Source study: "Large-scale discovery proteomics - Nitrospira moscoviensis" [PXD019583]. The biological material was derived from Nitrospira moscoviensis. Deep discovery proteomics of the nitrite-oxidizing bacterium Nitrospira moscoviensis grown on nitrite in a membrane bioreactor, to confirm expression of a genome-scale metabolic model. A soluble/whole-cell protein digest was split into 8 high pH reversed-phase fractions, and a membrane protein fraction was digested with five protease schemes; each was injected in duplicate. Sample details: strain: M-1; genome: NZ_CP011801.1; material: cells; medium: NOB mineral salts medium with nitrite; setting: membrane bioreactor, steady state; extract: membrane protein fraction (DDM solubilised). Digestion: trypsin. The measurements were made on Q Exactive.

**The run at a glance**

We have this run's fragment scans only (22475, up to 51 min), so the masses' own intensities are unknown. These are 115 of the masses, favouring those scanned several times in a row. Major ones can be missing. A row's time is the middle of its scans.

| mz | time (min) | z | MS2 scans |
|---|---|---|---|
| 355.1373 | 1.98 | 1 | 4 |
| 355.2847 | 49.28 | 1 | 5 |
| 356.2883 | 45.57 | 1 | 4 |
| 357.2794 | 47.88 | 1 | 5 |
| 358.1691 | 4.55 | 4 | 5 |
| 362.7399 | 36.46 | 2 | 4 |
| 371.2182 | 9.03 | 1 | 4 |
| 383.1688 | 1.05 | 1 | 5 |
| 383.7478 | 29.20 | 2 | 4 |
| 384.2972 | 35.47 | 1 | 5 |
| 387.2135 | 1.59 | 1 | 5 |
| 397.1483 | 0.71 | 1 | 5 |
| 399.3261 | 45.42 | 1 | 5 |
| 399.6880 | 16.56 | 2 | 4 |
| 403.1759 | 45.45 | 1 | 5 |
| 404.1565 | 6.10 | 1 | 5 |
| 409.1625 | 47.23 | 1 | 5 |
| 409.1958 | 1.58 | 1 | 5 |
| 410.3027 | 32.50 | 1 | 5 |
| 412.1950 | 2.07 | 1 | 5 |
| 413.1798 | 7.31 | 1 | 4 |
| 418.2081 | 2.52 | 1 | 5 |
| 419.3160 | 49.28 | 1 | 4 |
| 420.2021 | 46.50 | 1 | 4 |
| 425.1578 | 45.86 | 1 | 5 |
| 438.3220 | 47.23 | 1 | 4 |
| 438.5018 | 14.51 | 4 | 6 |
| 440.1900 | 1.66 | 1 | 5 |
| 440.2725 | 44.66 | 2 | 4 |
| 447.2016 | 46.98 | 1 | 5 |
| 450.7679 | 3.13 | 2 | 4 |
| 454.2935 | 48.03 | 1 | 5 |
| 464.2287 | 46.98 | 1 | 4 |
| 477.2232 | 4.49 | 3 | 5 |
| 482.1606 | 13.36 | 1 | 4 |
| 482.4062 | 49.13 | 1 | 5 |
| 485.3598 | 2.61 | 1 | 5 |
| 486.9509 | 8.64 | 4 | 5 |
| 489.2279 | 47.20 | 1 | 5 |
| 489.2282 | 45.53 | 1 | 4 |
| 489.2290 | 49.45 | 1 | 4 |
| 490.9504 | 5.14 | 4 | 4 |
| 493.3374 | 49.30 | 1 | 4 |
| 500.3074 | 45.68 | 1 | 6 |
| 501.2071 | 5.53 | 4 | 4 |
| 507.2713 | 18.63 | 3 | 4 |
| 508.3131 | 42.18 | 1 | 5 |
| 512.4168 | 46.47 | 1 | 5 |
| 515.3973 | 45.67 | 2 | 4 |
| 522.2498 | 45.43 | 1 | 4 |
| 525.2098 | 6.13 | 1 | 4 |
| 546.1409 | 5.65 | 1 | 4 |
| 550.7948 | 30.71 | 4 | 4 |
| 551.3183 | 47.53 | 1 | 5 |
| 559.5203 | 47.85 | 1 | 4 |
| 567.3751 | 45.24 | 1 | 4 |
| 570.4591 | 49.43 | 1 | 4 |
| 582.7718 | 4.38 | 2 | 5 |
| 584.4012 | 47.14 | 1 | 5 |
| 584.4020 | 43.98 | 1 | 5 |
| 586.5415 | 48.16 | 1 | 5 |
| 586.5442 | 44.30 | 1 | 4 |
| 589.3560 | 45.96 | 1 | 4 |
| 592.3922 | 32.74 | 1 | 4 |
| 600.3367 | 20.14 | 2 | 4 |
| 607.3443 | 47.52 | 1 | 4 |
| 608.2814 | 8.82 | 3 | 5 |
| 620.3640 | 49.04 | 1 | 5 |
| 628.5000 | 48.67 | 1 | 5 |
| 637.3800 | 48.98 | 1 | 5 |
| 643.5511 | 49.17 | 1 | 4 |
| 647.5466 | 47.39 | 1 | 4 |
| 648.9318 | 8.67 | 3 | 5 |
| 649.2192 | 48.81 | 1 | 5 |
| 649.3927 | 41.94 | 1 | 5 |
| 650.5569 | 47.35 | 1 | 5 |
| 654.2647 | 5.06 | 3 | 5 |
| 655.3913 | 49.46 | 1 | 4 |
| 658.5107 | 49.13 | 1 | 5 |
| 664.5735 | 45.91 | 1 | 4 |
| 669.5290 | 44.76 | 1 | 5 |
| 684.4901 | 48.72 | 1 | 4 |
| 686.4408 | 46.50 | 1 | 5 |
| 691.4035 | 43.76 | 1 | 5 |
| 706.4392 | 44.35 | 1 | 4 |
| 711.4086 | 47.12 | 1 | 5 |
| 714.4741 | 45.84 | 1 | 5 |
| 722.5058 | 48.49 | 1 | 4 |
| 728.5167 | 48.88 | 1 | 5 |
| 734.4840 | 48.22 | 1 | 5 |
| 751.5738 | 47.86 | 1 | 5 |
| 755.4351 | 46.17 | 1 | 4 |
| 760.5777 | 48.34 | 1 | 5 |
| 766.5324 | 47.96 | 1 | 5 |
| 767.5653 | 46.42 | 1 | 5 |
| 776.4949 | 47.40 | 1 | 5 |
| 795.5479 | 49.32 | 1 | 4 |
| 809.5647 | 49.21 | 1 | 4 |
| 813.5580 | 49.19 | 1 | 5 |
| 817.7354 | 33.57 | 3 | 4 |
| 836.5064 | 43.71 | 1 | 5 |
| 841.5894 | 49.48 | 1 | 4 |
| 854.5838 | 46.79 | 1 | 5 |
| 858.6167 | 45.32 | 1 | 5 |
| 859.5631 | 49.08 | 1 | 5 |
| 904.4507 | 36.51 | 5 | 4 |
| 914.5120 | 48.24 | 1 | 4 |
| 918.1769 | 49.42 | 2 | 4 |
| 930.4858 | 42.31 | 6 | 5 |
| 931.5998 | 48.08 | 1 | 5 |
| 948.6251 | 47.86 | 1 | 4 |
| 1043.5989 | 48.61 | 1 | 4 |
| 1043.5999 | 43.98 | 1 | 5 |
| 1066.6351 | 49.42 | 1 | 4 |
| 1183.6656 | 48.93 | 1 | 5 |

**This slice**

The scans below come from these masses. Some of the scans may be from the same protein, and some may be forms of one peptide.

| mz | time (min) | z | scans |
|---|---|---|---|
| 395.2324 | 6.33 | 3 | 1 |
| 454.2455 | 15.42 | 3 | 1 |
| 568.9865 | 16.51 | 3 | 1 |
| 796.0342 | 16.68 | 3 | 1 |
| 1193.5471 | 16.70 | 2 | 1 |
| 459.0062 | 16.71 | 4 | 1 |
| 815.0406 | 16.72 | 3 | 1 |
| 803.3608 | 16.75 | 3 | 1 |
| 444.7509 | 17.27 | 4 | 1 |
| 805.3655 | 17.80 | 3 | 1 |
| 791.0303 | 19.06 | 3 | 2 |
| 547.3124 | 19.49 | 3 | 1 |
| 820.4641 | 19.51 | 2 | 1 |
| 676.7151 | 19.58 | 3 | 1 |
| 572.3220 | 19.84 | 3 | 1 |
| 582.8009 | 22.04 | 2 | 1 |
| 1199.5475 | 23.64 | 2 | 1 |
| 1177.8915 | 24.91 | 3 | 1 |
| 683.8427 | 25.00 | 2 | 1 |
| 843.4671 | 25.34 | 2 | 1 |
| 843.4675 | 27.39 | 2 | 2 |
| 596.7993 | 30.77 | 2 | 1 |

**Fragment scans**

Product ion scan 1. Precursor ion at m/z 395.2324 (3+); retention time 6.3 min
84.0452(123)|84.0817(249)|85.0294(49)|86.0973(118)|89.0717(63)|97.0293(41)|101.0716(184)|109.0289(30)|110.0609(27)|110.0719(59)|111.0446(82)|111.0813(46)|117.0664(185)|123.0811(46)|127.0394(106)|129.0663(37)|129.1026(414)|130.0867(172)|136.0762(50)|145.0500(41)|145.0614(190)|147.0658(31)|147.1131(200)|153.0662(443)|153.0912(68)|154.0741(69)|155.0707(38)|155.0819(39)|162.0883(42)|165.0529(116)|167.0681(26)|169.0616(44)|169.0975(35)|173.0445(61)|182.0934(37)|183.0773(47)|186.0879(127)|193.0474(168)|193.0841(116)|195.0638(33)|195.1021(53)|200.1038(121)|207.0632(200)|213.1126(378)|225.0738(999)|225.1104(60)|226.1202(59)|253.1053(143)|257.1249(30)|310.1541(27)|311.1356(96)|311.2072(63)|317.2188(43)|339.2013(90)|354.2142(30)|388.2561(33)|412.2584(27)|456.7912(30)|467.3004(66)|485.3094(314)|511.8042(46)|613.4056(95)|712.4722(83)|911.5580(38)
What each peak is: 129.10 [y1-H2O]; 485.31 [y5]; 84.08 [immonium K-NH3]; 147.11 [y1]; 145.06 [b2]; 117.07 [a2]; 101.07 [immonium Q]; 130.09 [y1-NH3]; 84.05 [immonium Q-NH3]; 86.10 [immonium L/I]; 613.41 [y6]; 339.20 [int. PAGL]; 712.47 [y7]; 226.12 [int. PAG]; 511.80 [y10-NH3^2+]; 317.22 [y3]; 388.26 [y4]; 354.21 [int. KPAG]; 257.12 [int. GQA]; 412.26 [y8-NH3^2+]
Leading candidate: SGQAQVKPAGLK [near certain, 99%]
From: OmpA-like domain-containing protein (NITMOv2_2507, A0A0K2GD97)

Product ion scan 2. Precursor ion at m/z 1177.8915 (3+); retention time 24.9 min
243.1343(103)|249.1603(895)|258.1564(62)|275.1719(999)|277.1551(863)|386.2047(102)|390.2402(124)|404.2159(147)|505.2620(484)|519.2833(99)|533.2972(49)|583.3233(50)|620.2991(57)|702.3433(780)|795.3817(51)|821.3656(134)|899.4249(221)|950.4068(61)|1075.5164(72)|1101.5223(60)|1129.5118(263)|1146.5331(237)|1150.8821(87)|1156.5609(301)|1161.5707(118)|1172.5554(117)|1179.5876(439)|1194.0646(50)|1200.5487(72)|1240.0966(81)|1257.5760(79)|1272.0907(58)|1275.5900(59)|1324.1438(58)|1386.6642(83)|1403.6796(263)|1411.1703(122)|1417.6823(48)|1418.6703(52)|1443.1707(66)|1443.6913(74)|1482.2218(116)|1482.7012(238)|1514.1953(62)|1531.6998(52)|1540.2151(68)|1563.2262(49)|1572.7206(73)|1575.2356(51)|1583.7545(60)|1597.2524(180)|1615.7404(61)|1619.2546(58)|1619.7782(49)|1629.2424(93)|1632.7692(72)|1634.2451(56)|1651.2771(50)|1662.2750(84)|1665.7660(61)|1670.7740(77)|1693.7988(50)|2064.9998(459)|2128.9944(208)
What each peak is: 275.17 [y3]; 249.16 [a2]; 277.16 [b2]; 702.34 [y13^2+]; 505.26 [y5]; 2065.00 [b20-CH4SO]; 1156.56 [precursor-CH4SO^3+]; 1129.51 [y11-NH3]; 1403.68 [y13]; 1146.53 [y11]; 2128.99 [b20]; 404.22 [y4]; 821.37 [y8]; 390.24 [b3]; 243.13 [int. IE]; 386.20 [y4-H2O]; 519.28 [b4]; 1629.24 [b30^2+]; 1386.66 [y13-NH3]; 1572.72 [y15-NH3]; 1514.20 [b28^2+]; 258.16 [int. RT]; 950.41 [y9]; 1619.25 [y31-H2O^2+]; 795.38 [y15^2+]
Leading candidate: YLIEEGGIDRTM[+15.9949]ISAGGYADTRPVESNDTEAGK [very likely, 90%]
From: OmpA-like domain-containing protein (NITMOv2_2507, A0A0K2GD97)

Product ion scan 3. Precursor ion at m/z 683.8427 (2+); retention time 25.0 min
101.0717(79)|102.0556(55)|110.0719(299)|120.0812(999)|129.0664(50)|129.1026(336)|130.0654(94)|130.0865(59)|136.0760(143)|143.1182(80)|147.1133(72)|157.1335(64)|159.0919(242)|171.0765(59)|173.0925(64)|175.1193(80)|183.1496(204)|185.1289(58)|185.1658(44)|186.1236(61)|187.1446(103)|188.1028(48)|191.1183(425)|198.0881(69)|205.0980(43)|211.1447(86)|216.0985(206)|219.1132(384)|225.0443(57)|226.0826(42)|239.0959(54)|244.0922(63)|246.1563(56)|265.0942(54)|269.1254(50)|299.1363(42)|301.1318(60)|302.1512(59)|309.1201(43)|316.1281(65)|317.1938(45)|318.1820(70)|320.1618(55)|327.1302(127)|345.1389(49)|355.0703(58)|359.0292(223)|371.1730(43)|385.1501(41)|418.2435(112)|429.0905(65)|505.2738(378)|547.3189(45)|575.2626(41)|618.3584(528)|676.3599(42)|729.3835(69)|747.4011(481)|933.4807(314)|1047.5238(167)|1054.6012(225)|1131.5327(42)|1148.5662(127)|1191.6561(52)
What each peak is: 120.08 [immonium F]; 618.36 [y6]; 747.40 [y7]; 191.12 [a2]; 219.11 [b2]; 505.27 [y5]; 933.48 [y8]; 159.09 [immonium W]; 216.10 [int. TN]; 1047.52 [y9]; 1148.57 [y10]; 418.24 [y4]; 198.09 [int. TN-H2O]; 729.38 [y7-H2O]; 316.13 [int. WE]; 173.09 [int. AT]; 301.13 [int. NW]; 302.15 [b3-H2O]; 246.16 [y2]; 320.16 [b3]; 102.06 [immonium E]; 188.10 [int. TN-CO]; 317.19 [y3]
Leading candidate: FATNWELSTARA [near certain, 99%]
From: OmpA-like domain-containing protein (NITMOv2_2507, A0A0K2GD97)

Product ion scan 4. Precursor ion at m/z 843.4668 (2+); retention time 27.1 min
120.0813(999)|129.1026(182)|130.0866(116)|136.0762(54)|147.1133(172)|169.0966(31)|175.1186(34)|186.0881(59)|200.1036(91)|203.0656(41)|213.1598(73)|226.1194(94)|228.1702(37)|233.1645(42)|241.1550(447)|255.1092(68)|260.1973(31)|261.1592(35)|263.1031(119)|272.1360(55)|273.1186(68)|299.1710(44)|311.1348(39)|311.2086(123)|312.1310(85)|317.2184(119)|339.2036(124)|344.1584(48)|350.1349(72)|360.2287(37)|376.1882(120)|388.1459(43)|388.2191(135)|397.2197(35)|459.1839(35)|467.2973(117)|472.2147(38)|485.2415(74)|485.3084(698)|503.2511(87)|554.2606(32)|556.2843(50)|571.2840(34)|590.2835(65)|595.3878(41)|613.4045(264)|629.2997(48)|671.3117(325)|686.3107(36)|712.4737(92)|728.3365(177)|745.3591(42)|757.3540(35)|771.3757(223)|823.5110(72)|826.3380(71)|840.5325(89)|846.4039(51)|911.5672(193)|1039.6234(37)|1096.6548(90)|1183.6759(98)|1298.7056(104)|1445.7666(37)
Against scan 1, the neutral mass is about 502.24 Da heavier. The peaks in common include that scan's y1, y3, y5, y6 and y7.
What each peak is: 120.08 [immonium F]; 485.31 [y5]; 241.16 [b2]; 613.40 [y6]; 911.57 [y9]; 129.10 [y1-H2O]; 147.11 [y1]; 388.22 [b3]; 339.20 [int. PAGL]; 376.19 [int. LFD]; 317.22 [y3]; 263.10 [int. FD]; 130.09 [y1-NH3]; 1298.71 [y13]; 1183.68 [y12]; 226.12 [int. PAG]; 712.47 [y7]; 200.10 [int. QA]; 1096.65 [y11]; 840.53 [y8]; 503.25 [b4]; 485.24 [b4-H2O]; 213.16 [a2]; 823.51 [y8-NH3]; 350.13 [int. FDS]; 273.12 [int. SGQ]; 255.11 [int. SGQ-H2O]; 590.28 [b5]; 186.09 [int. GQ]; 846.40 [b8]; 629.30 [b6-H2O]; 344.16 [int. SGQA]; 299.17 [int. AQV]; 388.15 [int. DSGQ]; 233.16 [int. LF-CO]; 203.07 [int. DS]; 360.23 [a3]; 1445.77 [y14]; 228.17 [int. VK]; 1039.62 [y10]; 261.16 [int. LF]; 757.35 [b7-H2O]; 260.20 [y2]; 169.10 [int. PA]
Leading candidate: [+27.9949]-VLFDSGQAQVKPAGLK [very likely, 85%]
From: OmpA-like domain-containing protein (NITMOv2_2507, A0A0K2GD97)

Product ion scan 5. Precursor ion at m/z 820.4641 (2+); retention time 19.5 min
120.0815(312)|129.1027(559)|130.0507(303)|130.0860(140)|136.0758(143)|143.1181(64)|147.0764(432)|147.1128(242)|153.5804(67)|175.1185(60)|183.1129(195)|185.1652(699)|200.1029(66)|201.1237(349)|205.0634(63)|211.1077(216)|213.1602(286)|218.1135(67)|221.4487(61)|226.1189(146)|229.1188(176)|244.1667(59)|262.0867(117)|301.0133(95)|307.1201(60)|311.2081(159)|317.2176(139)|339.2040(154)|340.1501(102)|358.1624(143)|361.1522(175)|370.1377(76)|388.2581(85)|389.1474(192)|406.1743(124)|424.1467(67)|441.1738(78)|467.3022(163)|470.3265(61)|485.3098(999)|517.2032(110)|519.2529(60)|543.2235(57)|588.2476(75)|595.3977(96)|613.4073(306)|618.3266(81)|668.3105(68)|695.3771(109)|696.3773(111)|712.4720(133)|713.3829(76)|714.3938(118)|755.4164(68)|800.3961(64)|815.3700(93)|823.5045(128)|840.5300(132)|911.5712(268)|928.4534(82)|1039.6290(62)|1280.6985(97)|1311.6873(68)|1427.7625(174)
Compared with scan 4, this peptide measures about 46.01 Da lighter. The peaks in common include that scan's y1, y3, y5, y6, y7, y8, y9 and y10. Shifted by that mass: scan 4's b8 to 800.40.
What each peak is: 485.31 [y5]; 185.17 [a2]; 129.10 [y1-H2O]; 120.08 [immonium F]; 613.41 [y6]; 213.16 [b2]; 911.57 [y9]; 147.11 [y1]; 389.15 [int. FD[-18.0106]SG]; 1427.76 [y14]; 339.20 [int. PAGL]; 226.12 [int. PAG]; 130.09 [y1-NH3]; 317.22 [y3]; 712.47 [y7]; 840.53 [y8]; 823.50 [y8-NH3]; 714.39 [y14^2+]; 1280.70 [y13]; 388.26 [y4]; 928.45 [b9]; 618.33 [b12-NH3^2+]; 370.14 [int. D[-18.0106]SGQ]; 200.10 [int. QA]; 800.40 [b8]; 1039.63 [y10]
Leading candidate: VLFD[-18.0106]SGQAQVKPAGLK [likely, 80%]; VLFDS[-18.0106]GQAQVKPAGLK [long shot, 10%]
From: OmpA-like domain-containing protein (NITMOv2_2507, A0A0K2GD97)

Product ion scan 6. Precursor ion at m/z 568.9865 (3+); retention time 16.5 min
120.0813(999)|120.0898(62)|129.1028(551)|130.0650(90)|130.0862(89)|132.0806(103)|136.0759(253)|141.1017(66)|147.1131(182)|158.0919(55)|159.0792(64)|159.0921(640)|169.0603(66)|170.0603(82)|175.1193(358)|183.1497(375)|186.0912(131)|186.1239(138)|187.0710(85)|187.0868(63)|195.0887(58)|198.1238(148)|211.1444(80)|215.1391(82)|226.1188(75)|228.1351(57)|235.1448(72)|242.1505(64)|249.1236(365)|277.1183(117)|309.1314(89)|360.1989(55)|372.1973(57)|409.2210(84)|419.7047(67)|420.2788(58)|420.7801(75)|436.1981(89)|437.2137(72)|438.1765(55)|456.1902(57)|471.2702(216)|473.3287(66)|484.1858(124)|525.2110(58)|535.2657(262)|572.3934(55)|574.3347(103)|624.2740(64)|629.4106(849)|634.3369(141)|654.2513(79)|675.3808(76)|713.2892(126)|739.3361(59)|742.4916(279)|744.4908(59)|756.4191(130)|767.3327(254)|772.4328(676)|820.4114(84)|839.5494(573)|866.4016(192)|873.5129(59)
What each peak is: 629.41 [y5]; 839.55 [y7]; 175.12 [y1]; 742.49 [y6]; 767.33 [b7]; 866.40 [b8]; 409.22 [a4]; 215.14 [a2]; 437.21 [b4]; 473.33 [y3]; 739.34 [a7]; 420.28 [y7^2+]; 158.09 [y1-NH3]; 572.39 [y4]
Leading candidate: IEGHTDNVPIGVK[+57.0215]LR [likely, 70%]
From: OmpA-like domain-containing protein (NITMOv2_2507, A0A0K2GD97), if the peptide is right

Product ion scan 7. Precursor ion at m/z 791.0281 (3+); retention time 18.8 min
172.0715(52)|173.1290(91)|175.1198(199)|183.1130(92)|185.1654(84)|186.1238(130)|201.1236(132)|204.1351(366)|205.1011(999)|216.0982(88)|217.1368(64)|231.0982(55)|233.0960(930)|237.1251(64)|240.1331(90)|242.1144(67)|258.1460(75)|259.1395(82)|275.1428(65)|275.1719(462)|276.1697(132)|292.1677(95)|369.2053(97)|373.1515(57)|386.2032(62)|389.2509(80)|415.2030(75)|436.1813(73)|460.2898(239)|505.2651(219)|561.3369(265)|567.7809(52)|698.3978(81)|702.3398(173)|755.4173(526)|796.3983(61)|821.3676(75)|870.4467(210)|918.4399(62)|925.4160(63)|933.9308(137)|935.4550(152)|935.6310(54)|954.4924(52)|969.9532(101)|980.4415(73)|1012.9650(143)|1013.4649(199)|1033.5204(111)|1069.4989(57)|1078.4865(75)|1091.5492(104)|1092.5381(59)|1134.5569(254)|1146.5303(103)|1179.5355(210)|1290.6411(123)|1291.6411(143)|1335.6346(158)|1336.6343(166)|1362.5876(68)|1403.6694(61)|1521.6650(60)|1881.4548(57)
What each peak is: 205.10 [a2]; 233.10 [b2]; 275.17 [y3]; 204.14 [y2]; 505.27 [y5]; 1013.46 [y20^2+ 13C]; 702.34 [y13^2+]; 1012.97 [y20^2+]; 933.93 [y18^2+]; 201.12 [int. IS]; 186.12 [y2-H2O]; 1146.53 [y11]; 183.11 [int. IS-H2O]; 173.13 [int. IS-CO]; 216.10 [int. SAG]; 415.20 [b4-H2O]; 258.15 [y3-NH3]; 821.37 [y8]; 925.42 [y18-NH3^2+]; 386.20 [y4-H2O]; 1403.67 [y13]; 1069.50 [y21^2+]; 231.10 [int. TE]
Leading candidate: TMISAGGYADTRPVESNDTEAGK picked at isotope +1 [long shot, 35%]
From: OmpA-like domain-containing protein (NITMOv2_2507, A0A0K2GD97), if the peptide is right

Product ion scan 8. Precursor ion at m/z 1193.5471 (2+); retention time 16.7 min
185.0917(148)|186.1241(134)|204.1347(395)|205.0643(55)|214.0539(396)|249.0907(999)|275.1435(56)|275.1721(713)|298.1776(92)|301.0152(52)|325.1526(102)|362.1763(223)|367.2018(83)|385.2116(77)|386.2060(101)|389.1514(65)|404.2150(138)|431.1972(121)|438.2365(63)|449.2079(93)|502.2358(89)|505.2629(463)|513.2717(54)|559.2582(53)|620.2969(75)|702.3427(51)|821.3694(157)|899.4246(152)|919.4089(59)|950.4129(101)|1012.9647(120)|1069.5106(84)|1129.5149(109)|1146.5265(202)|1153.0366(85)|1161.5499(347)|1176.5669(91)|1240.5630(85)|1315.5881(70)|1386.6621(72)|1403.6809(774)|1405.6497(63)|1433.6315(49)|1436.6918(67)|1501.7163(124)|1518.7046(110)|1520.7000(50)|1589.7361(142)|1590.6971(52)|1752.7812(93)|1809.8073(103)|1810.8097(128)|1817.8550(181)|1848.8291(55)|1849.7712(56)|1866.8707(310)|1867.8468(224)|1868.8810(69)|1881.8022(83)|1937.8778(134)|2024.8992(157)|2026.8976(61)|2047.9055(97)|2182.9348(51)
Against scan 2, this peptide measures about 1145.57 Da lighter. Recurring here: scan 2's y3, y4, y5, y8, y9, y11, y13 and y13^2+.
What each peak is: 249.09 [b2]; 1403.68 [y13]; 275.17 [y3]; 505.26 [y5]; 204.13 [y2]; 1161.55 [precursor-CH4SO^2+]; 1866.87 [y18]; 362.18 [b3]; 1146.53 [y11]; 821.37 [y8]; 2024.90 [y20]; 185.09 [b2-CH4SO]; 1589.74 [y15]; 404.22 [y4]; 186.12 [y2-H2O]; 1937.88 [y19]; 1810.81 [y17 13C]; 431.20 [b4-H2O]; 1012.96 [y20^2+]; 1518.70 [y14]; 1129.51 [y11-NH3]; 1809.81 [y17]; 386.21 [y4-H2O]; 950.41 [y9]; 449.21 [b4]; 1752.78 [y16]; 298.18 [b3-CH4SO]; 1176.57 [b12-CH4SO]; 502.24 [b5-H2O]; 1240.56 [b12]; 1069.51 [y21^2+]; 1881.80 [b18]; 385.21 [b4-CH4SO]; 620.30 [y6]; 1386.66 [y13-NH3]; 1436.69 [b14]; 1848.83 [y18-H2O]; 513.27 [b6-CH4SO]; 559.26 [b6-H2O]; 2182.93 [b21]; 702.34 [y13^2+]
Leading candidate: TM[+15.9949]ISAGGYADTRPVESNDTEAGK [near certain, 99%]
From: OmpA-like domain-containing protein (NITMOv2_2507, A0A0K2GD97)

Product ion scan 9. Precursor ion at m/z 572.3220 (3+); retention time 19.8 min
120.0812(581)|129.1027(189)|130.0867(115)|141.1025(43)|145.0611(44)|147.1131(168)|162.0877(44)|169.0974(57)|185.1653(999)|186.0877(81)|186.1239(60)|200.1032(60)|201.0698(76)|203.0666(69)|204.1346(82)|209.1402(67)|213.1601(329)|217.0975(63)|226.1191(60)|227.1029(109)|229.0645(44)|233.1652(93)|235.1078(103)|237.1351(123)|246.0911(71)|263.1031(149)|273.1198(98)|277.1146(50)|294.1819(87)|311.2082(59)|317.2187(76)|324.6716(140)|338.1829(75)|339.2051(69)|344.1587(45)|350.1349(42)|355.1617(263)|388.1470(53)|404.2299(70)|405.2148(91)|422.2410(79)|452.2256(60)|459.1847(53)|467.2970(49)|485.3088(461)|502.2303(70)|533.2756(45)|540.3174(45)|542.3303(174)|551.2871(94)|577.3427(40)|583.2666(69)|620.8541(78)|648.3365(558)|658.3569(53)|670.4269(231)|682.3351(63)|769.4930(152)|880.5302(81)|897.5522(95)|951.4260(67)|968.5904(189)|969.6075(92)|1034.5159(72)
Compared with scan 4, this peptide measures about 29.03 Da heavier. Shared peaks include that scan's y1, y3 and y5.
What each peak is: 185.17 [a2]; 120.08 [immonium F]; 485.31 [y5]; 213.16 [b2]; 670.43 [y6]; 968.59 [y9]; 129.10 [y1-H2O]; 147.11 [y1]; 769.49 [y7]; 263.10 [int. FD]; 130.09 [y1-NH3]; 235.11 [int. FD-CO]; 273.12 [int. SGQ]; 897.55 [y8]; 186.09 [int. GQ]; 880.53 [y8-NH3]; 620.85 [y12^2+]; 317.22 [y3]; 339.21 [int. PAGL]; 203.07 [int. DS]; 200.10 [int. QA]; 226.12 [int. PAG]; 169.10 [int. PA]; 388.15 [int. DSGQ]; 344.16 [int. SGQA]; 540.32 [y10-NH3^2+]; 145.06 [int. SG]; 141.10 [int. PA-CO]; 350.13 [int. FDS]; 577.34 [y11^2+]
Leading candidate: VLFDSGQAQVK[+57.0215]PAGLK [likely, 75%]
From: OmpA-like domain-containing protein (NITMOv2_2507, A0A0K2GD97), if the peptide is right

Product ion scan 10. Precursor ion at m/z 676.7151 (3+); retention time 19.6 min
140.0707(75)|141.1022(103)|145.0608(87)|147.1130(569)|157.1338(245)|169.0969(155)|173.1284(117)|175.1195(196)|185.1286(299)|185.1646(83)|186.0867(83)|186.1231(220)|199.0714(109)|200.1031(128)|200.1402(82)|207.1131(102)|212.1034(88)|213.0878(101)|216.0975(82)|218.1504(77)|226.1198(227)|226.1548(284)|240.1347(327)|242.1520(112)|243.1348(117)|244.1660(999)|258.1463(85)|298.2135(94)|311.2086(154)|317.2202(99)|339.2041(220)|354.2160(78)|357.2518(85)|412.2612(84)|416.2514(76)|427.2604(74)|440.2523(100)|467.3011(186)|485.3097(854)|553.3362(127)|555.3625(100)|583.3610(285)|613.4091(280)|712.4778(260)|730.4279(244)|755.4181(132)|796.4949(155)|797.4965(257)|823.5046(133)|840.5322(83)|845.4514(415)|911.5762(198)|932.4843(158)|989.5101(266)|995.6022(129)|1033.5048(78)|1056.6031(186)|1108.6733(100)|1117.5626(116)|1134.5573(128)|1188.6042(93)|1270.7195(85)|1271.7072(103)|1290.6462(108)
Against scan 1, this peptide measures about 844.45 Da heavier. Shared peaks include that scan's y1, y3, y5, y6 and y7. Moved by the same mass: scan 1's b2 to 989.51 (b9 here).
What each peak is: 485.31 [y5]; 147.11 [y1]; 845.45 [b7]; 583.36 [b5]; 613.41 [y6]; 989.51 [b9]; 712.48 [y7]; 730.43 [b6]; 226.12 [int. PAG]; 339.20 [int. PAGL]; 911.58 [y9]; 932.48 [b8]; 823.50 [y8-NH3]; 1117.56 [b10]; 242.15 [int. AGL]; 555.36 [a5]; 317.22 [y3]; 1188.60 [b11]; 412.26 [y8-NH3^2+]; 840.53 [y8]; 354.22 [int. KPAG]
Leading candidate: VDRVLFDSGQAQVKPAGLK [near certain, 99%]
From: OmpA-like domain-containing protein (NITMOv2_2507, A0A0K2GD97)

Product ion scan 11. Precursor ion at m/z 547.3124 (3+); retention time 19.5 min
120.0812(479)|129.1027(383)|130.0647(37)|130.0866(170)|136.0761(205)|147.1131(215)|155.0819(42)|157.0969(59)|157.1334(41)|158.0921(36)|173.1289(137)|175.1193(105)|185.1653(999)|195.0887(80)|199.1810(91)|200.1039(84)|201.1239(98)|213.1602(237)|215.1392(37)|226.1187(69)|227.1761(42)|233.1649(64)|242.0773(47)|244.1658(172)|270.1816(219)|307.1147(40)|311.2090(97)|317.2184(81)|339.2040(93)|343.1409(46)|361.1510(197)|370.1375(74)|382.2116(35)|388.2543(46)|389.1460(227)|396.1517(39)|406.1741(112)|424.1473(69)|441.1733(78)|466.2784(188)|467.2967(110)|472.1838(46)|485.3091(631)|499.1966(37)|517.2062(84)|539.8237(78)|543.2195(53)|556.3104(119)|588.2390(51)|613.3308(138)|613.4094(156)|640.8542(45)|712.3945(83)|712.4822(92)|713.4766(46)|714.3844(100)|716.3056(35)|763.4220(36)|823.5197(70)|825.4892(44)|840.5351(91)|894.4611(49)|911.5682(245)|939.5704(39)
Against scan 4, the neutral mass is about 46.00 Da lighter. Shared peaks include that scan's y1, y3, y5, y6, y7, y8 and y9.
What each peak is: 185.17 [a2]; 485.31 [y5]; 120.08 [immonium F]; 129.10 [y1-H2O]; 911.57 [y9]; 213.16 [b2]; 389.15 [int. FD[-18.0106]SG]; 147.11 [y1]; 130.09 [y1-NH3]; 613.41 [y6]; 714.38 [y14^2+]; 339.20 [int. PAGL]; 712.48 [y7]; 840.54 [y8]; 200.10 [int. QA]; 317.22 [y3]; 370.14 [int. D[-18.0106]SGQ]; 226.12 [int. PAG]; 242.08 [int. D[-18.0106]SG]; 388.25 [y4]; 640.85 [y13^2+]
Leading candidate: VLFD[-18.0106]SGQAQVKPAGLK [toss-up, 55%]; VLFDS[-18.0106]GQAQVKPAGLK [long shot, 5%]
From: OmpA-like domain-containing protein (NITMOv2_2507, A0A0K2GD97), if the peptide is right

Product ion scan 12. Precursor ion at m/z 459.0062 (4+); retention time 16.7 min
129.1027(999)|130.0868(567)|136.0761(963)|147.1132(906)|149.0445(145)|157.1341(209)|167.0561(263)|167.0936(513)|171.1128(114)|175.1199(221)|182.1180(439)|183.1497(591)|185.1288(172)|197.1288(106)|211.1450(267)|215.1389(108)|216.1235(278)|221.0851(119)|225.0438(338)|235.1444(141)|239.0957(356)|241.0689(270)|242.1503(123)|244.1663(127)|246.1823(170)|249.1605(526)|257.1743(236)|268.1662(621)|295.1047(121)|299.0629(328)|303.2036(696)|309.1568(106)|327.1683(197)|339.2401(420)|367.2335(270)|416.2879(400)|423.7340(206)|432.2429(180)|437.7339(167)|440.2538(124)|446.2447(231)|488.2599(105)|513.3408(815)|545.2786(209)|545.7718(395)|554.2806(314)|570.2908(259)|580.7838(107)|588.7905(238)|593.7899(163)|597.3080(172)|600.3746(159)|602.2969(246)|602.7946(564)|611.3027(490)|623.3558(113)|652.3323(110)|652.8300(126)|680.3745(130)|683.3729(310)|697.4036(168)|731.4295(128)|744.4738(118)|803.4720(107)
What each peak is: 129.10 [y1-H2O]; 147.11 [y1]; 513.34 [y5]; 303.20 [y3]; 268.17 [int. PIG]; 130.09 [y1-NH3]; 602.79 [b10-NH3^2+]; 611.30 [b10^2+]; 416.29 [y4]; 545.77 [b9-NH3^2+]; 554.28 [b9^2+]; 367.23 [int. VPIG]; 602.30 [b10-H2O^2+]; 257.17 [y5^2+]; 446.24 [b7^2+]; 545.28 [b9-H2O^2+]; 246.18 [y2]; 697.40 [b6]; 437.73 [b7-NH3^2+]; 680.37 [b6-NH3]; 652.83 [y12-H2O^2+]; 242.15 [b2]; 623.36 [b5-NH3]; 488.26 [b8-NH3^2+]
Leading candidate: QIRIEGH[+57.0215]TDNVPIGVK [likely, 65%]
From: OmpA-like domain-containing protein (NITMOv2_2507, A0A0K2GD97), if the peptide is right

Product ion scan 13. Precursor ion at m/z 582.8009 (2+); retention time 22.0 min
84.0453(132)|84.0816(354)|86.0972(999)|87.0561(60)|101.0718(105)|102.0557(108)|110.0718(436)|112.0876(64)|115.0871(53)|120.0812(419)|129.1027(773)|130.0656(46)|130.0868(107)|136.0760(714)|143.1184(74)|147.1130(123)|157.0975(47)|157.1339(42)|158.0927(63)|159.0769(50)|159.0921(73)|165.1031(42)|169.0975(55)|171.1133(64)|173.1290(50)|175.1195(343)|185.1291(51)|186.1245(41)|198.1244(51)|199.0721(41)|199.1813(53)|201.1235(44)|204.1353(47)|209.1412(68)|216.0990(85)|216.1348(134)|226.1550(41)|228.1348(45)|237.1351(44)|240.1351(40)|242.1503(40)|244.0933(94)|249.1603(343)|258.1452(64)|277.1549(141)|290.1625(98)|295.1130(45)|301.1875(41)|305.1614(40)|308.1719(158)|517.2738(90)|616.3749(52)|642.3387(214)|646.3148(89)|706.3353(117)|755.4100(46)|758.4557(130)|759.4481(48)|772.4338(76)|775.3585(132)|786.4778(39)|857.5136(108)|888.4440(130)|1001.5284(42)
What each peak is: 86.10 [immonium L/I]; 136.08 [immonium Y]; 249.16 [a2]; 175.12 [y1]; 277.15 [b2]; 84.05 [immonium E-H2O]; 775.36 [y7]; 888.44 [y8]; 102.06 [immonium E]; 244.09 [int. EGG]; 517.27 [y5]; 646.31 [y6]; 112.09 [immonium R-NH3]; 158.09 [y1-NH3]; 228.13 [int. GGI]; 1001.53 [y9]
Leading candidate: YLIEEGGIDR [near certain, 99%]
From: OmpA-like domain-containing protein (NITMOv2_2507, A0A0K2GD97)

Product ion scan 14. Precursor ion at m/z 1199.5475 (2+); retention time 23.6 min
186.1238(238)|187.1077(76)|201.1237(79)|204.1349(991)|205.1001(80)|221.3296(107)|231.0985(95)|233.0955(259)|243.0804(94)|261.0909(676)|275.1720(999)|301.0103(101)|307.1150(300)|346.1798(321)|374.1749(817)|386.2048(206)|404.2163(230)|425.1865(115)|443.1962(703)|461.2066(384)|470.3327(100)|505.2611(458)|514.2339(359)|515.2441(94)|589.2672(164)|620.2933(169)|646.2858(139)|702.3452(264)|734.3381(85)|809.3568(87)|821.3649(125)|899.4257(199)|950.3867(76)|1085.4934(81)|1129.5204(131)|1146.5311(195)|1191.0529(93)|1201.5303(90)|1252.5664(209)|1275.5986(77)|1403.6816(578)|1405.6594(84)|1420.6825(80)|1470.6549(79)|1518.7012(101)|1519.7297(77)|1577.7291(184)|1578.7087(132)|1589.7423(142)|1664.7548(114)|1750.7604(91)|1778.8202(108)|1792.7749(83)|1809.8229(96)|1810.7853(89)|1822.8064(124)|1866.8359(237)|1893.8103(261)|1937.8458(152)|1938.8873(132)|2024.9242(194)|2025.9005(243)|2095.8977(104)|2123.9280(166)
Compared with scan 8, the neutral mass is about 12.00 Da heavier. Shared peaks include scan 8's y11, y13, y13^2+, y14, y15, y17, y18 and y20. Shifted by that mass: scan 8's b2 to 261.09, b3 to 374.17, b4 to 461.21, b12 to 1252.57, b18 to 1893.81.
What each peak is: 275.17 [y3]; 204.13 [y2]; 374.17 [b3]; 443.20 [b4-H2O]; 261.09 [b2]; 1403.68 [y13]; 505.26 [y5]; 461.21 [b4]; 514.23 [b5-H2O]; 346.18 [a3]; 702.35 [y13^2+]; 1893.81 [b18]; 233.10 [a2]; 186.12 [y2-H2O]; 1866.84 [y18]; 404.22 [y4]; 1252.57 [b12]; 386.20 [y4-H2O]; 1146.53 [y11]; 2024.92 [y20]; 1577.73 [b15]; 620.29 [y6]; 2123.93 [b20]; 589.27 [b6]; 1589.74 [y15]; 646.29 [b7]; 1129.52 [y11-NH3]; 821.36 [y8]; 1664.75 [b16]; 1778.82 [b17]; 1518.70 [y14]; 1809.82 [y17]; 231.10 [int. TE]; 243.08 [b2-H2O]; 1191.05 [precursor-NH3^2+]; 809.36 [b8]; 734.34 [y7]; 1792.77 [y17-NH3]; 201.12 [int. IS]; 187.11 [y2-NH3]
Leading candidate: [+27.9949]-TMISAGGYADTRPVESNDTEAGK [very likely, 90%]
From: OmpA-like domain-containing protein (NITMOv2_2507, A0A0K2GD97)

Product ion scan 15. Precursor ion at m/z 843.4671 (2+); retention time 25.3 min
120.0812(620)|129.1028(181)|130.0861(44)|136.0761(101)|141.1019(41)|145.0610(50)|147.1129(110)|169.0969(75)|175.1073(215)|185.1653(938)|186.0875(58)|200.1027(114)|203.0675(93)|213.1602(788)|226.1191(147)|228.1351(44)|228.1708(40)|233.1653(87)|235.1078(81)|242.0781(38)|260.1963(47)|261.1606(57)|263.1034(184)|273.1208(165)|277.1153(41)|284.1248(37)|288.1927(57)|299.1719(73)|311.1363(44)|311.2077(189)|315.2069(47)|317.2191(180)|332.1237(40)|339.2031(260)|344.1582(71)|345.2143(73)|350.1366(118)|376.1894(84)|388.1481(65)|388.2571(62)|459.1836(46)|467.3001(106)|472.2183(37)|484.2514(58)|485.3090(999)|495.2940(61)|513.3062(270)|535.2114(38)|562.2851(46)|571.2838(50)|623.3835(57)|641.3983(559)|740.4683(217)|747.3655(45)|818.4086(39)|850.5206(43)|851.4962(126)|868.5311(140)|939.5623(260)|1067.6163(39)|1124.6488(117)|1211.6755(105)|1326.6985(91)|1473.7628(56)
Same precursor as scan 4, but 2 min earlier. A modification may sit on another residue here, which would move the fragments between the two sites. Recurring here: that scan's y1, y2, y3 and y5.
What each peak is: 485.31 [y5]; 185.17 [a2]; 213.16 [b2]; 120.08 [immonium F]; 641.40 [y6]; 339.20 [int. PAGL]; 939.56 [y9]; 740.47 [y7]; 263.10 [int. FD]; 129.10 [y1-H2O]; 317.22 [y3]; 273.12 [int. SGQ]; 226.12 [int. PAG]; 868.53 [y8]; 851.50 [y8-NH3]; 350.14 [int. FDS]; 1124.65 [y11]; 200.10 [int. QA]; 147.11 [y1]; 1211.68 [y12]; 203.07 [int. DS]; 1326.70 [y13]; 233.17 [int. LF-CO]; 376.19 [int. LFD]; 235.11 [int. FD-CO]; 169.10 [int. PA]; 299.17 [int. AQV]; 344.16 [int. SGQA]; 388.15 [int. DSGQ]; 388.26 [y4]; 186.09 [int. GQ]; 261.16 [int. LF]; 1473.76 [y14]; 145.06 [int. SG]; 260.20 [y2]; 562.29 [b5]; 747.37 [b7]; 130.09 [y1-NH3]; 228.14 [int. QV]; 141.10 [int. PA-CO]; 332.12 [int. FDS-H2O]; 1067.62 [y10]; 818.41 [b8]
Leading candidate: VLFDSGQAQVK[+27.9949]PAGLK [very likely, 90%]
From: OmpA-like domain-containing protein (NITMOv2_2507, A0A0K2GD97)

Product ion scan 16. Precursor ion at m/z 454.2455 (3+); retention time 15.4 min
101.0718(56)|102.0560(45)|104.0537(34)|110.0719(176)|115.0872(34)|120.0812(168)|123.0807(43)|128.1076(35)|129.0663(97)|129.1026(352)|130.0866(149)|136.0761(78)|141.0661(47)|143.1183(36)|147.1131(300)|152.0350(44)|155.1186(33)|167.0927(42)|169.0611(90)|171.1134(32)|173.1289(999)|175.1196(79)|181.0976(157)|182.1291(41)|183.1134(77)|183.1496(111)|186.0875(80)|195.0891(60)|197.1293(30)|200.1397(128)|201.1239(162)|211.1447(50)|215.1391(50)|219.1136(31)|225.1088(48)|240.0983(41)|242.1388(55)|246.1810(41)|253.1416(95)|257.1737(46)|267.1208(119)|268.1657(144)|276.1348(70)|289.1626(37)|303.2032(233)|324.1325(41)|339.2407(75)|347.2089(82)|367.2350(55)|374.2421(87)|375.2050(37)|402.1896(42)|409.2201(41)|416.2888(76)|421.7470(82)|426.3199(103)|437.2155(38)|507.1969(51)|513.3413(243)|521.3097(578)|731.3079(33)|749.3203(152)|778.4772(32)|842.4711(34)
What each peak is: 129.10 [y1-H2O]; 147.11 [y1]; 513.34 [y5]; 303.20 [y3]; 110.07 [immonium H]; 749.32 [b7]; 130.09 [y1-NH3]; 268.17 [int. PIG]; 416.29 [y4]; 367.24 [int. VPIG]; 215.14 [a2]; 257.17 [y5^2+]; 102.06 [immonium E]; 409.22 [a4]; 324.13 [int. EGH]; 246.18 [y2]; 437.22 [b4]; 731.31 [b7-H2O]; 219.11 [b4^2+]
Leading candidate: IEGHTD[-18.0106]NVPIGVK [likely, 70%]; IEGHT[-18.0106]DNVPIGVK [long shot, 15%]
From: OmpA-like domain-containing protein (NITMOv2_2507, A0A0K2GD97)

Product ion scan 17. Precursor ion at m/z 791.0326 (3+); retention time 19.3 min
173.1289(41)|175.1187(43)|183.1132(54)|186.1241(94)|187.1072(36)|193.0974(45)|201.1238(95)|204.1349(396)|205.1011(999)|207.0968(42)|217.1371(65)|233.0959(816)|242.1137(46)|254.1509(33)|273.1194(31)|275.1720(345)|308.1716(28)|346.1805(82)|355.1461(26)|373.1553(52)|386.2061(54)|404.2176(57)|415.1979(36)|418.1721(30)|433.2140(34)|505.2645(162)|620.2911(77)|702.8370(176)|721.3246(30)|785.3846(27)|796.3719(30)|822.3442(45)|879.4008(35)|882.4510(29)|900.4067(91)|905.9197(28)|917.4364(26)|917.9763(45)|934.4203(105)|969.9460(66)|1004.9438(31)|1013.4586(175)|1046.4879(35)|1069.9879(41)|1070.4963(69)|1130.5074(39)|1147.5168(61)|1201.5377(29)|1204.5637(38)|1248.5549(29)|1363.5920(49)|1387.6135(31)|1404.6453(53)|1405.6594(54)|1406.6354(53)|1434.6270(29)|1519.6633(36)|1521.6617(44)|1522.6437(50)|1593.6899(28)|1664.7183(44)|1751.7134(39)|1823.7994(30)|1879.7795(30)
Compared with scan 8, the neutral mass is about 15.00 Da lighter. The peaks in common include scan 8's y2, y3, y4, y5 and y6.
What each peak is: 205.10 [a2]; 233.10 [b2]; 204.13 [y2]; 275.17 [y3]; 702.84 [y13^2+]; 1013.46 [y20^2+]; 505.26 [y5]; 934.42 [y18^2+]; 201.12 [int. IS]; 186.12 [y2-H2O]; 346.18 [b3]; 620.29 [y6]; 1070.50 [y21^2+ 13C]; 969.95 [y19^2+]; 1147.52 [y11]; 404.22 [y4]; 386.21 [y4-H2O]; 183.11 [int. IS-H2O]; 822.34 [y8]; 1069.99 [y21^2+]; 173.13 [int. IS-CO]; 187.11 [y2-NH3]; 415.20 [b4-H2O]; 433.21 [b4]; 1004.94 [y20-NH3^2+]; 273.12 [int. SAGG]; 905.92 [y17^2+]
Leading candidate: TMISAGGYADTRPVESN[+0.9840]DTEAGK [near certain, 98%]
From: OmpA-like domain-containing protein (NITMOv2_2507, A0A0K2GD97)

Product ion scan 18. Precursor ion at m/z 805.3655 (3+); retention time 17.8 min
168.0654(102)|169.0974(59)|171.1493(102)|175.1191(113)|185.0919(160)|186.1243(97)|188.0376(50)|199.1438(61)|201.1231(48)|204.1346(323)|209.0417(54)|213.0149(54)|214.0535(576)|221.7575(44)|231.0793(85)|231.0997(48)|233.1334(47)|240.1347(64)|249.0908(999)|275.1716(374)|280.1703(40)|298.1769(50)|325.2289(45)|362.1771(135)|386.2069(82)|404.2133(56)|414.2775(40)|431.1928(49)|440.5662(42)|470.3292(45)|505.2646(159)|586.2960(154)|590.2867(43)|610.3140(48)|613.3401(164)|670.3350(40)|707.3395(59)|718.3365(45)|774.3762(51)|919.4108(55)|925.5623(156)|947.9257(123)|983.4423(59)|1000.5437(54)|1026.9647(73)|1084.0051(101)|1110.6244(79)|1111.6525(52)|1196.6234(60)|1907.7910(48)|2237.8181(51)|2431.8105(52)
What each peak is: 249.09 [b2]; 275.17 [y3]; 204.13 [y2]; 185.09 [b2-CH4SO]; 505.26 [y5]; 362.18 [b3]; 947.93 [y18^2+]; 186.12 [y2-H2O]; 231.08 [b2-H2O]; 386.21 [y4-H2O]; 1026.96 [y20^2+]; 983.44 [y19^2+]; 707.34 [y13-H2O^2+]; 404.21 [y4]; 919.41 [y17^2+]; 774.38 [b15-H2O^2+]; 298.18 [b3-CH4SO]; 431.19 [b4-H2O]; 201.12 [int. IS]; 231.10 [int. TE]
Leading candidate: TM[+15.9949]ISAGGYADTRPVES[+27.9949]NDTEAGK [long shot, 20%]; TM[+15.9949]ISAGGYADT[+27.9949]RPVESNDTEAGK [long shot, 15%]
From: OmpA-like domain-containing protein (NITMOv2_2507, A0A0K2GD97), if the peptide is right

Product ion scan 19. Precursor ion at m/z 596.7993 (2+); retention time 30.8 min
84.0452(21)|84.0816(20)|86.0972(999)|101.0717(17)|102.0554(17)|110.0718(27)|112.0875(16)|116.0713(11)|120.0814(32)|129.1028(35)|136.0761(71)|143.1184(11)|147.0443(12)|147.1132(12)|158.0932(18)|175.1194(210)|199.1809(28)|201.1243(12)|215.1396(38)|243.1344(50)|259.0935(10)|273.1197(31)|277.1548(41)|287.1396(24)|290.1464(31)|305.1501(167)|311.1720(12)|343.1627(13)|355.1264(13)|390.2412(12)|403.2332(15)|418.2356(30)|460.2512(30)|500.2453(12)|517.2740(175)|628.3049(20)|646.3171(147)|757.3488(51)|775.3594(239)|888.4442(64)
Relative to scan 13, this peptide measures about 28.00 Da heavier. Recurring here: scan 13's y1, y5, y6, y7 and y8. Moved by the same mass: that scan's b2 to 305.15.
What each peak is: 86.10 [immonium L/I]; 775.36 [y7]; 175.12 [y1]; 517.27 [y5]; 305.15 [b2]; 646.32 [y6]; 136.08 [immonium Y]; 888.44 [y8]; 757.35 [y7-H2O]; 243.13 [int. IE]; 277.15 [a2]; 215.14 [int. IE-CO]; 290.15 [y2]; 273.12 [y2-NH3]; 460.25 [y4]; 418.24 [b3]; 287.14 [b2-H2O]; 84.05 [immonium E-H2O]; 628.30 [y6-H2O]; 158.09 [y1-NH3]; 102.06 [immonium E]; 112.09 [immonium R-NH3]; 403.23 [y3]; 343.16 [int. GGID]; 390.24 [a3]; 500.25 [y5-NH3]; 259.09 [int. EE]
Leading candidate: [+27.9949]-YLIEEGGIDR [very likely, 85%]
From: OmpA-like domain-containing protein (NITMOv2_2507, A0A0K2GD97)

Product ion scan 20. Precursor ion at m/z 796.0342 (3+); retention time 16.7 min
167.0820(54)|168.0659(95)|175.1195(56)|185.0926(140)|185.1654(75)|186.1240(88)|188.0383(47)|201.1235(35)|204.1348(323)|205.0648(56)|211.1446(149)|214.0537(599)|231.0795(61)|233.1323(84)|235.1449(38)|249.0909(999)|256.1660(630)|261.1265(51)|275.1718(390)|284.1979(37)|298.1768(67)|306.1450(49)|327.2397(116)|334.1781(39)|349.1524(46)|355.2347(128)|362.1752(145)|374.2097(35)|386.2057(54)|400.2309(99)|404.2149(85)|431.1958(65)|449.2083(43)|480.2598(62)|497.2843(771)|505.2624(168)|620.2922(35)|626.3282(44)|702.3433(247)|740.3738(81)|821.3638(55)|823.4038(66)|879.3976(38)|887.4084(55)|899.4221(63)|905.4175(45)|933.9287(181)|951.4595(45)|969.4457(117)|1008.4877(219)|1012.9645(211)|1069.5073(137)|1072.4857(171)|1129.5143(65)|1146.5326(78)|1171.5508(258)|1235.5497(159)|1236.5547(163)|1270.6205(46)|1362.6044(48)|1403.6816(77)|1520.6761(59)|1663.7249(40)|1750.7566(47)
The same neutral mass as scan 8, in a different charge state and at about the same time. Shared peaks include that scan's y5, y6, y8, y11, y13, y13^2+, y20^2+ and y21^2+.
What each peak is: 249.09 [b2]; 275.17 [y3]; 204.13 [y2]; 702.34 [y13^2+]; 1012.96 [y20^2+]; 933.93 [y18^2+]; 505.26 [y5]; 362.18 [b3]; 185.09 [b2-CH4SO]; 1069.51 [y21^2+]; 969.45 [y19^2+]; 186.12 [y2-H2O]; 404.21 [y4]; 233.13 [int. M[+15.9949]I-CO]; 1146.53 [y11]; 1403.68 [y13]; 298.18 [b3-CH4SO]; 431.20 [b4-H2O]; 231.08 [b2-H2O]; 821.36 [y8]; 386.21 [y4-H2O]; 261.13 [int. M[+15.9949]I]; 349.15 [int. AGGY]; 905.42 [y17^2+]; 449.21 [b4]; 334.18 [a3]; 620.29 [y6]; 201.12 [int. IS]
Leading candidate: TM[+15.9949]ISAGGYADTRPVESNDTEAGK [near certain, 99%]
From: OmpA-like domain-containing protein (NITMOv2_2507, A0A0K2GD97)
Probable second peptide in the scan: AALVYGQM[+15.9949]NEPPGAR [z=2] - 175.12 [y1]; 256.17 [b3]; 355.23 [b4]; 400.23 [y4]; 497.28 [y5]; 626.33 [y6]; 740.37 [y7]; 887.41 [y8]; 1072.49 [y10]; 1235.55 [y11]

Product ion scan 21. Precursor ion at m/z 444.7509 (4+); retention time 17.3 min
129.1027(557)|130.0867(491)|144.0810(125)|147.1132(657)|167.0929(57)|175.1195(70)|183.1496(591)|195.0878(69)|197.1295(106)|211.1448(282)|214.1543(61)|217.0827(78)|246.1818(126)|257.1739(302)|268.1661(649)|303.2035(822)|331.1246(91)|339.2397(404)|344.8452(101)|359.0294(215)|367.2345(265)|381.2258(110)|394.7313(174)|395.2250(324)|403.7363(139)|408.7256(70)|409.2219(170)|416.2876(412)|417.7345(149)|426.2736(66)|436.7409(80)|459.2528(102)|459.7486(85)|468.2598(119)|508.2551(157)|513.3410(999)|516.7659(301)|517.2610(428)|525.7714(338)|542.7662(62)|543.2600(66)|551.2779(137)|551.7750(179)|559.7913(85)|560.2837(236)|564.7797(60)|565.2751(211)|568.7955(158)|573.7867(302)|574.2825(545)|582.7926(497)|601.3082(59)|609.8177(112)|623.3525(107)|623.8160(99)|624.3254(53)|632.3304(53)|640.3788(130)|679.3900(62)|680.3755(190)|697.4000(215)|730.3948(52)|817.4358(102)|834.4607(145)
What each peak is: 513.34 [y5]; 303.20 [y3]; 147.11 [y1]; 268.17 [int. PIG]; 183.15 [int. PI-CO]; 129.10 [y1-H2O]; 574.28 [b10-NH3^2+]; 582.79 [b10^2+]; 130.09 [y1-NH3]; 517.26 [b9-NH3^2+]; 416.29 [y4]; 525.77 [b9^2+]; 257.17 [y5^2+]; 573.79 [b10-H2O^2+]; 516.77 [b9-H2O^2+]; 211.14 [int. PI]; 367.23 [int. VPIG]; 697.40 [b6]; 680.38 [b6-NH3]; 409.22 [b7-NH3^2+]; 417.73 [b7^2+]; 834.46 [b7]; 640.38 [b5]; 246.18 [y2]; 468.26 [b8^2+]; 381.23 [b3-NH3]; 623.35 [b5-NH3]; 197.13 [int. VP]; 817.44 [b7-NH3]; 459.25 [b8-H2O^2+]; 623.82 [b11-NH3^2+]; 331.12 [int. TDN]; 459.75 [b8-NH3^2+]; 217.08 [int. TD]; 408.73 [b7-H2O^2+]; 195.09 [int. GH]; 679.39 [b6-H2O]; 214.15 [a2]; 167.09 [int. GH-CO]; 632.33 [b11^2+]; 624.33 [y12-H2O^2+]
Leading candidate: QIRIEGHTDNVPIGVK [near certain, 99%]
From: OmpA-like domain-containing protein (NITMOv2_2507, A0A0K2GD97)

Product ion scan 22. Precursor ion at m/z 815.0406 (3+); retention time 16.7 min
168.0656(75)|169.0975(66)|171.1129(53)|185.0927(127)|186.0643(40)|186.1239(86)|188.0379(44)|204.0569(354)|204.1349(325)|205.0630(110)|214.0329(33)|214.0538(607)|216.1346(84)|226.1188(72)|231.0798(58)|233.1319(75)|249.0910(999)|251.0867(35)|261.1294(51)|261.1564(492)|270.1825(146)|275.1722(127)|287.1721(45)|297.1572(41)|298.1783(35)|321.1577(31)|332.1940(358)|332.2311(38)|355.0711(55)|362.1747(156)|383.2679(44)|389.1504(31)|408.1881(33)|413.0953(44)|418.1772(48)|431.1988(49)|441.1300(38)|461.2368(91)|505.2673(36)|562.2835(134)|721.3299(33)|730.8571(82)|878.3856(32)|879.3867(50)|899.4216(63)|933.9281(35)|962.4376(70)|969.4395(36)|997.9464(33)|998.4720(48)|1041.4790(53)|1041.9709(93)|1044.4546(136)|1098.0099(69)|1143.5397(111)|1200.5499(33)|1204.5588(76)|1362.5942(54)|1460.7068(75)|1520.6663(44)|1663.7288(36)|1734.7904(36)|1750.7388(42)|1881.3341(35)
What each peak is: 249.09 [b2]; 261.16 [y2]; 332.19 [y3]; 204.13 [y1]; 362.17 [b3]; 562.28 [y5]; 185.09 [b2-CH4SO]; 461.24 [y4]; 186.12 [y1-H2O]; 730.86 [y13^2+]; 233.13 [int. M[+15.9949]I-CO]; 1460.71 [y13]; 962.44 [y18^2+]; 1098.01 [y21^2+]; 231.08 [b2-H2O]; 1041.48 [y20^2+]; 261.13 [int. M[+15.9949]I]; 431.20 [b4-H2O]; 298.18 [b3-CH4SO]; 933.93 [y17^2+]; 997.95 [y19^2+]; 878.39 [y8]
Leading candidate: TM[+15.9949]ISAGGYADTRPVESNDTEAGK[+57.0215] [toss-up, 45%]; TM[+15.9949]ISAGGYADTRPVESNDTE[+57.0215]AGK [long shot, 25%]
From: OmpA-like domain-containing protein (NITMOv2_2507, A0A0K2GD97), if the peptide is right

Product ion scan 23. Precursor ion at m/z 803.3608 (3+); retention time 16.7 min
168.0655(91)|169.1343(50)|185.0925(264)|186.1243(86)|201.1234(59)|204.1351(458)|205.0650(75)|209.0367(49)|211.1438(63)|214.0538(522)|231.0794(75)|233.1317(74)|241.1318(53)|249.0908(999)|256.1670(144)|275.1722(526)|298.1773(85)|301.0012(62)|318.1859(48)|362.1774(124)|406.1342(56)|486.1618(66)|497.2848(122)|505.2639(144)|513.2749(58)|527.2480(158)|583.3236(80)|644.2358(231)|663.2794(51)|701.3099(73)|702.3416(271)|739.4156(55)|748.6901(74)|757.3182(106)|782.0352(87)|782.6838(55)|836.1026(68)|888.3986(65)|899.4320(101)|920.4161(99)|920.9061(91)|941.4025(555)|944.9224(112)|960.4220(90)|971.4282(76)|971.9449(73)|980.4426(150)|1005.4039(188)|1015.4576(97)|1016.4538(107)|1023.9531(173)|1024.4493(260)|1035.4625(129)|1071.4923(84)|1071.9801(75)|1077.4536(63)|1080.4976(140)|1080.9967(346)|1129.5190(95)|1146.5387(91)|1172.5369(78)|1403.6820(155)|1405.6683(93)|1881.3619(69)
What each peak is: 249.09 [b2]; 941.40 [b10-CH4SO]; 275.17 [y3]; 204.14 [y2]; 1081.00 [y21^2+ 13C]; 702.34 [y13^2+]; 185.09 [b2-CH4SO]; 1024.45 [y20^2+ 13C]; 1005.40 [b10]; 1023.95 [y20^2+]; 527.25 [int. PVESN]; 1403.68 [y13]; 980.44 [y19^2+]; 505.26 [y5]; 1080.50 [y21^2+]; 362.18 [b3]; 944.92 [y18^2+]; 1015.46 [y20-NH3^2+]; 1129.52 [y11-NH3]; 1146.54 [y11]; 782.04 [precursor-CH4SO^3+]; 186.12 [y2-H2O]; 298.18 [b3-CH4SO]; 1071.49 [y21-H2O^2+]; 971.43 [y19-H2O^2+]; 1071.98 [y21-NH3^2+]; 231.08 [b2-H2O]; 201.12 [int. IS]
Leading candidate: TM[+15.9949]ISAGGYADTRPVESNDTEAGK, carrying a sodium ion in place of a proton (+21.982 Da) at an undetermined site [toss-up, 40%]
From: OmpA-like domain-containing protein (NITMOv2_2507, A0A0K2GD97), if the peptide is right

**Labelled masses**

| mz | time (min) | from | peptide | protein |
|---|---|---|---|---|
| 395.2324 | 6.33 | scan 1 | SGQAQVKPAGLK | OmpA-like domain-containing protein (A0A0K2GD97) |
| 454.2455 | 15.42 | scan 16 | IEGHTD[-18.0106]NVPIGVK (site uncertain) | OmpA-like domain-containing protein (A0A0K2GD97) |
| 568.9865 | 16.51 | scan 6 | IEGHTDNVPIGVK[+57.0215]LR (uncertain) | OmpA-like domain-containing protein (A0A0K2GD97), if the peptide is right |
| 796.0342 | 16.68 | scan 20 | TM[+15.9949]ISAGGYADTRPVESNDTEAGK | OmpA-like domain-containing protein (A0A0K2GD97) |
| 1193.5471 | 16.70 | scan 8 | TM[+15.9949]ISAGGYADTRPVESNDTEAGK | OmpA-like domain-containing protein (A0A0K2GD97) |
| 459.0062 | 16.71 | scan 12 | QIRIEGH[+57.0215]TDNVPIGVK (uncertain) | OmpA-like domain-containing protein (A0A0K2GD97), if the peptide is right |
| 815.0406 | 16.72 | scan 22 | TM[+15.9949]ISAGGYADTRPVESNDTEAGK[+57.0215] (only a guess) | OmpA-like domain-containing protein (A0A0K2GD97), if the peptide is right |
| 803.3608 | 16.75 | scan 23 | TM[+15.9949]ISAGGYADTRPVESNDTEAGK, carrying a sodium ion in place of a proton (+21.982 Da) at an undetermined site (only a guess) | OmpA-like domain-containing protein (A0A0K2GD97), if the peptide is right |
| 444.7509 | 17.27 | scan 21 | QIRIEGHTDNVPIGVK | OmpA-like domain-containing protein (A0A0K2GD97) |
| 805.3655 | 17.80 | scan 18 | TM[+15.9949]ISAGGYADTRPVES[+27.9949]NDTEAGK (only a guess) | OmpA-like domain-containing protein (A0A0K2GD97), if the peptide is right |
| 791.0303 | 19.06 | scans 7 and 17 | TMISAGGYADTRPVESN[+0.9840]DTEAGK | OmpA-like domain-containing protein (A0A0K2GD97) |
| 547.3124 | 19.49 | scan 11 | VLFD[-18.0106]SGQAQVKPAGLK (uncertain) | OmpA-like domain-containing protein (A0A0K2GD97), if the peptide is right |
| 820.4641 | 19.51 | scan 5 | VLFD[-18.0106]SGQAQVKPAGLK (site uncertain) | OmpA-like domain-containing protein (A0A0K2GD97) |
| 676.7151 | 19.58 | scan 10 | VDRVLFDSGQAQVKPAGLK | OmpA-like domain-containing protein (A0A0K2GD97) |
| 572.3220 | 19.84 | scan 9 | VLFDSGQAQVK[+57.0215]PAGLK (uncertain) | OmpA-like domain-containing protein (A0A0K2GD97), if the peptide is right |
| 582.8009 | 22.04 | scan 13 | YLIEEGGIDR | OmpA-like domain-containing protein (A0A0K2GD97) |
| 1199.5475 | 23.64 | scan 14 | [+27.9949]-TMISAGGYADTRPVESNDTEAGK | OmpA-like domain-containing protein (A0A0K2GD97) |
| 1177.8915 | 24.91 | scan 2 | YLIEEGGIDRTM[+15.9949]ISAGGYADTRPVESNDTEAGK | OmpA-like domain-containing protein (A0A0K2GD97) |
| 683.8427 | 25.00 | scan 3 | FATNWELSTARA | OmpA-like domain-containing protein (A0A0K2GD97) |
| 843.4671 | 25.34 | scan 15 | VLFDSGQAQVK[+27.9949]PAGLK | OmpA-like domain-containing protein (A0A0K2GD97) |
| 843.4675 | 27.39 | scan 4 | [+27.9949]-VLFDSGQAQVKPAGLK | OmpA-like domain-containing protein (A0A0K2GD97) |
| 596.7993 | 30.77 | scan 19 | [+27.9949]-YLIEEGGIDR | OmpA-like domain-containing protein (A0A0K2GD97) |

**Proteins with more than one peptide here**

- Scans 1, 2, 3, 4, 5, 8, 10, 13, 14, 15, 16, 17, 19, 20 and 21: 9 peptides of OmpA-like domain-containing protein (NITMOv2_2507, A0A0K2GD97). These scans cover residues 387-405, 421-436, 441-452 and 458-490 of its 513 residues. Scans 6, 7, 9, 11, 12, 18, 22 and 23 may belong here too.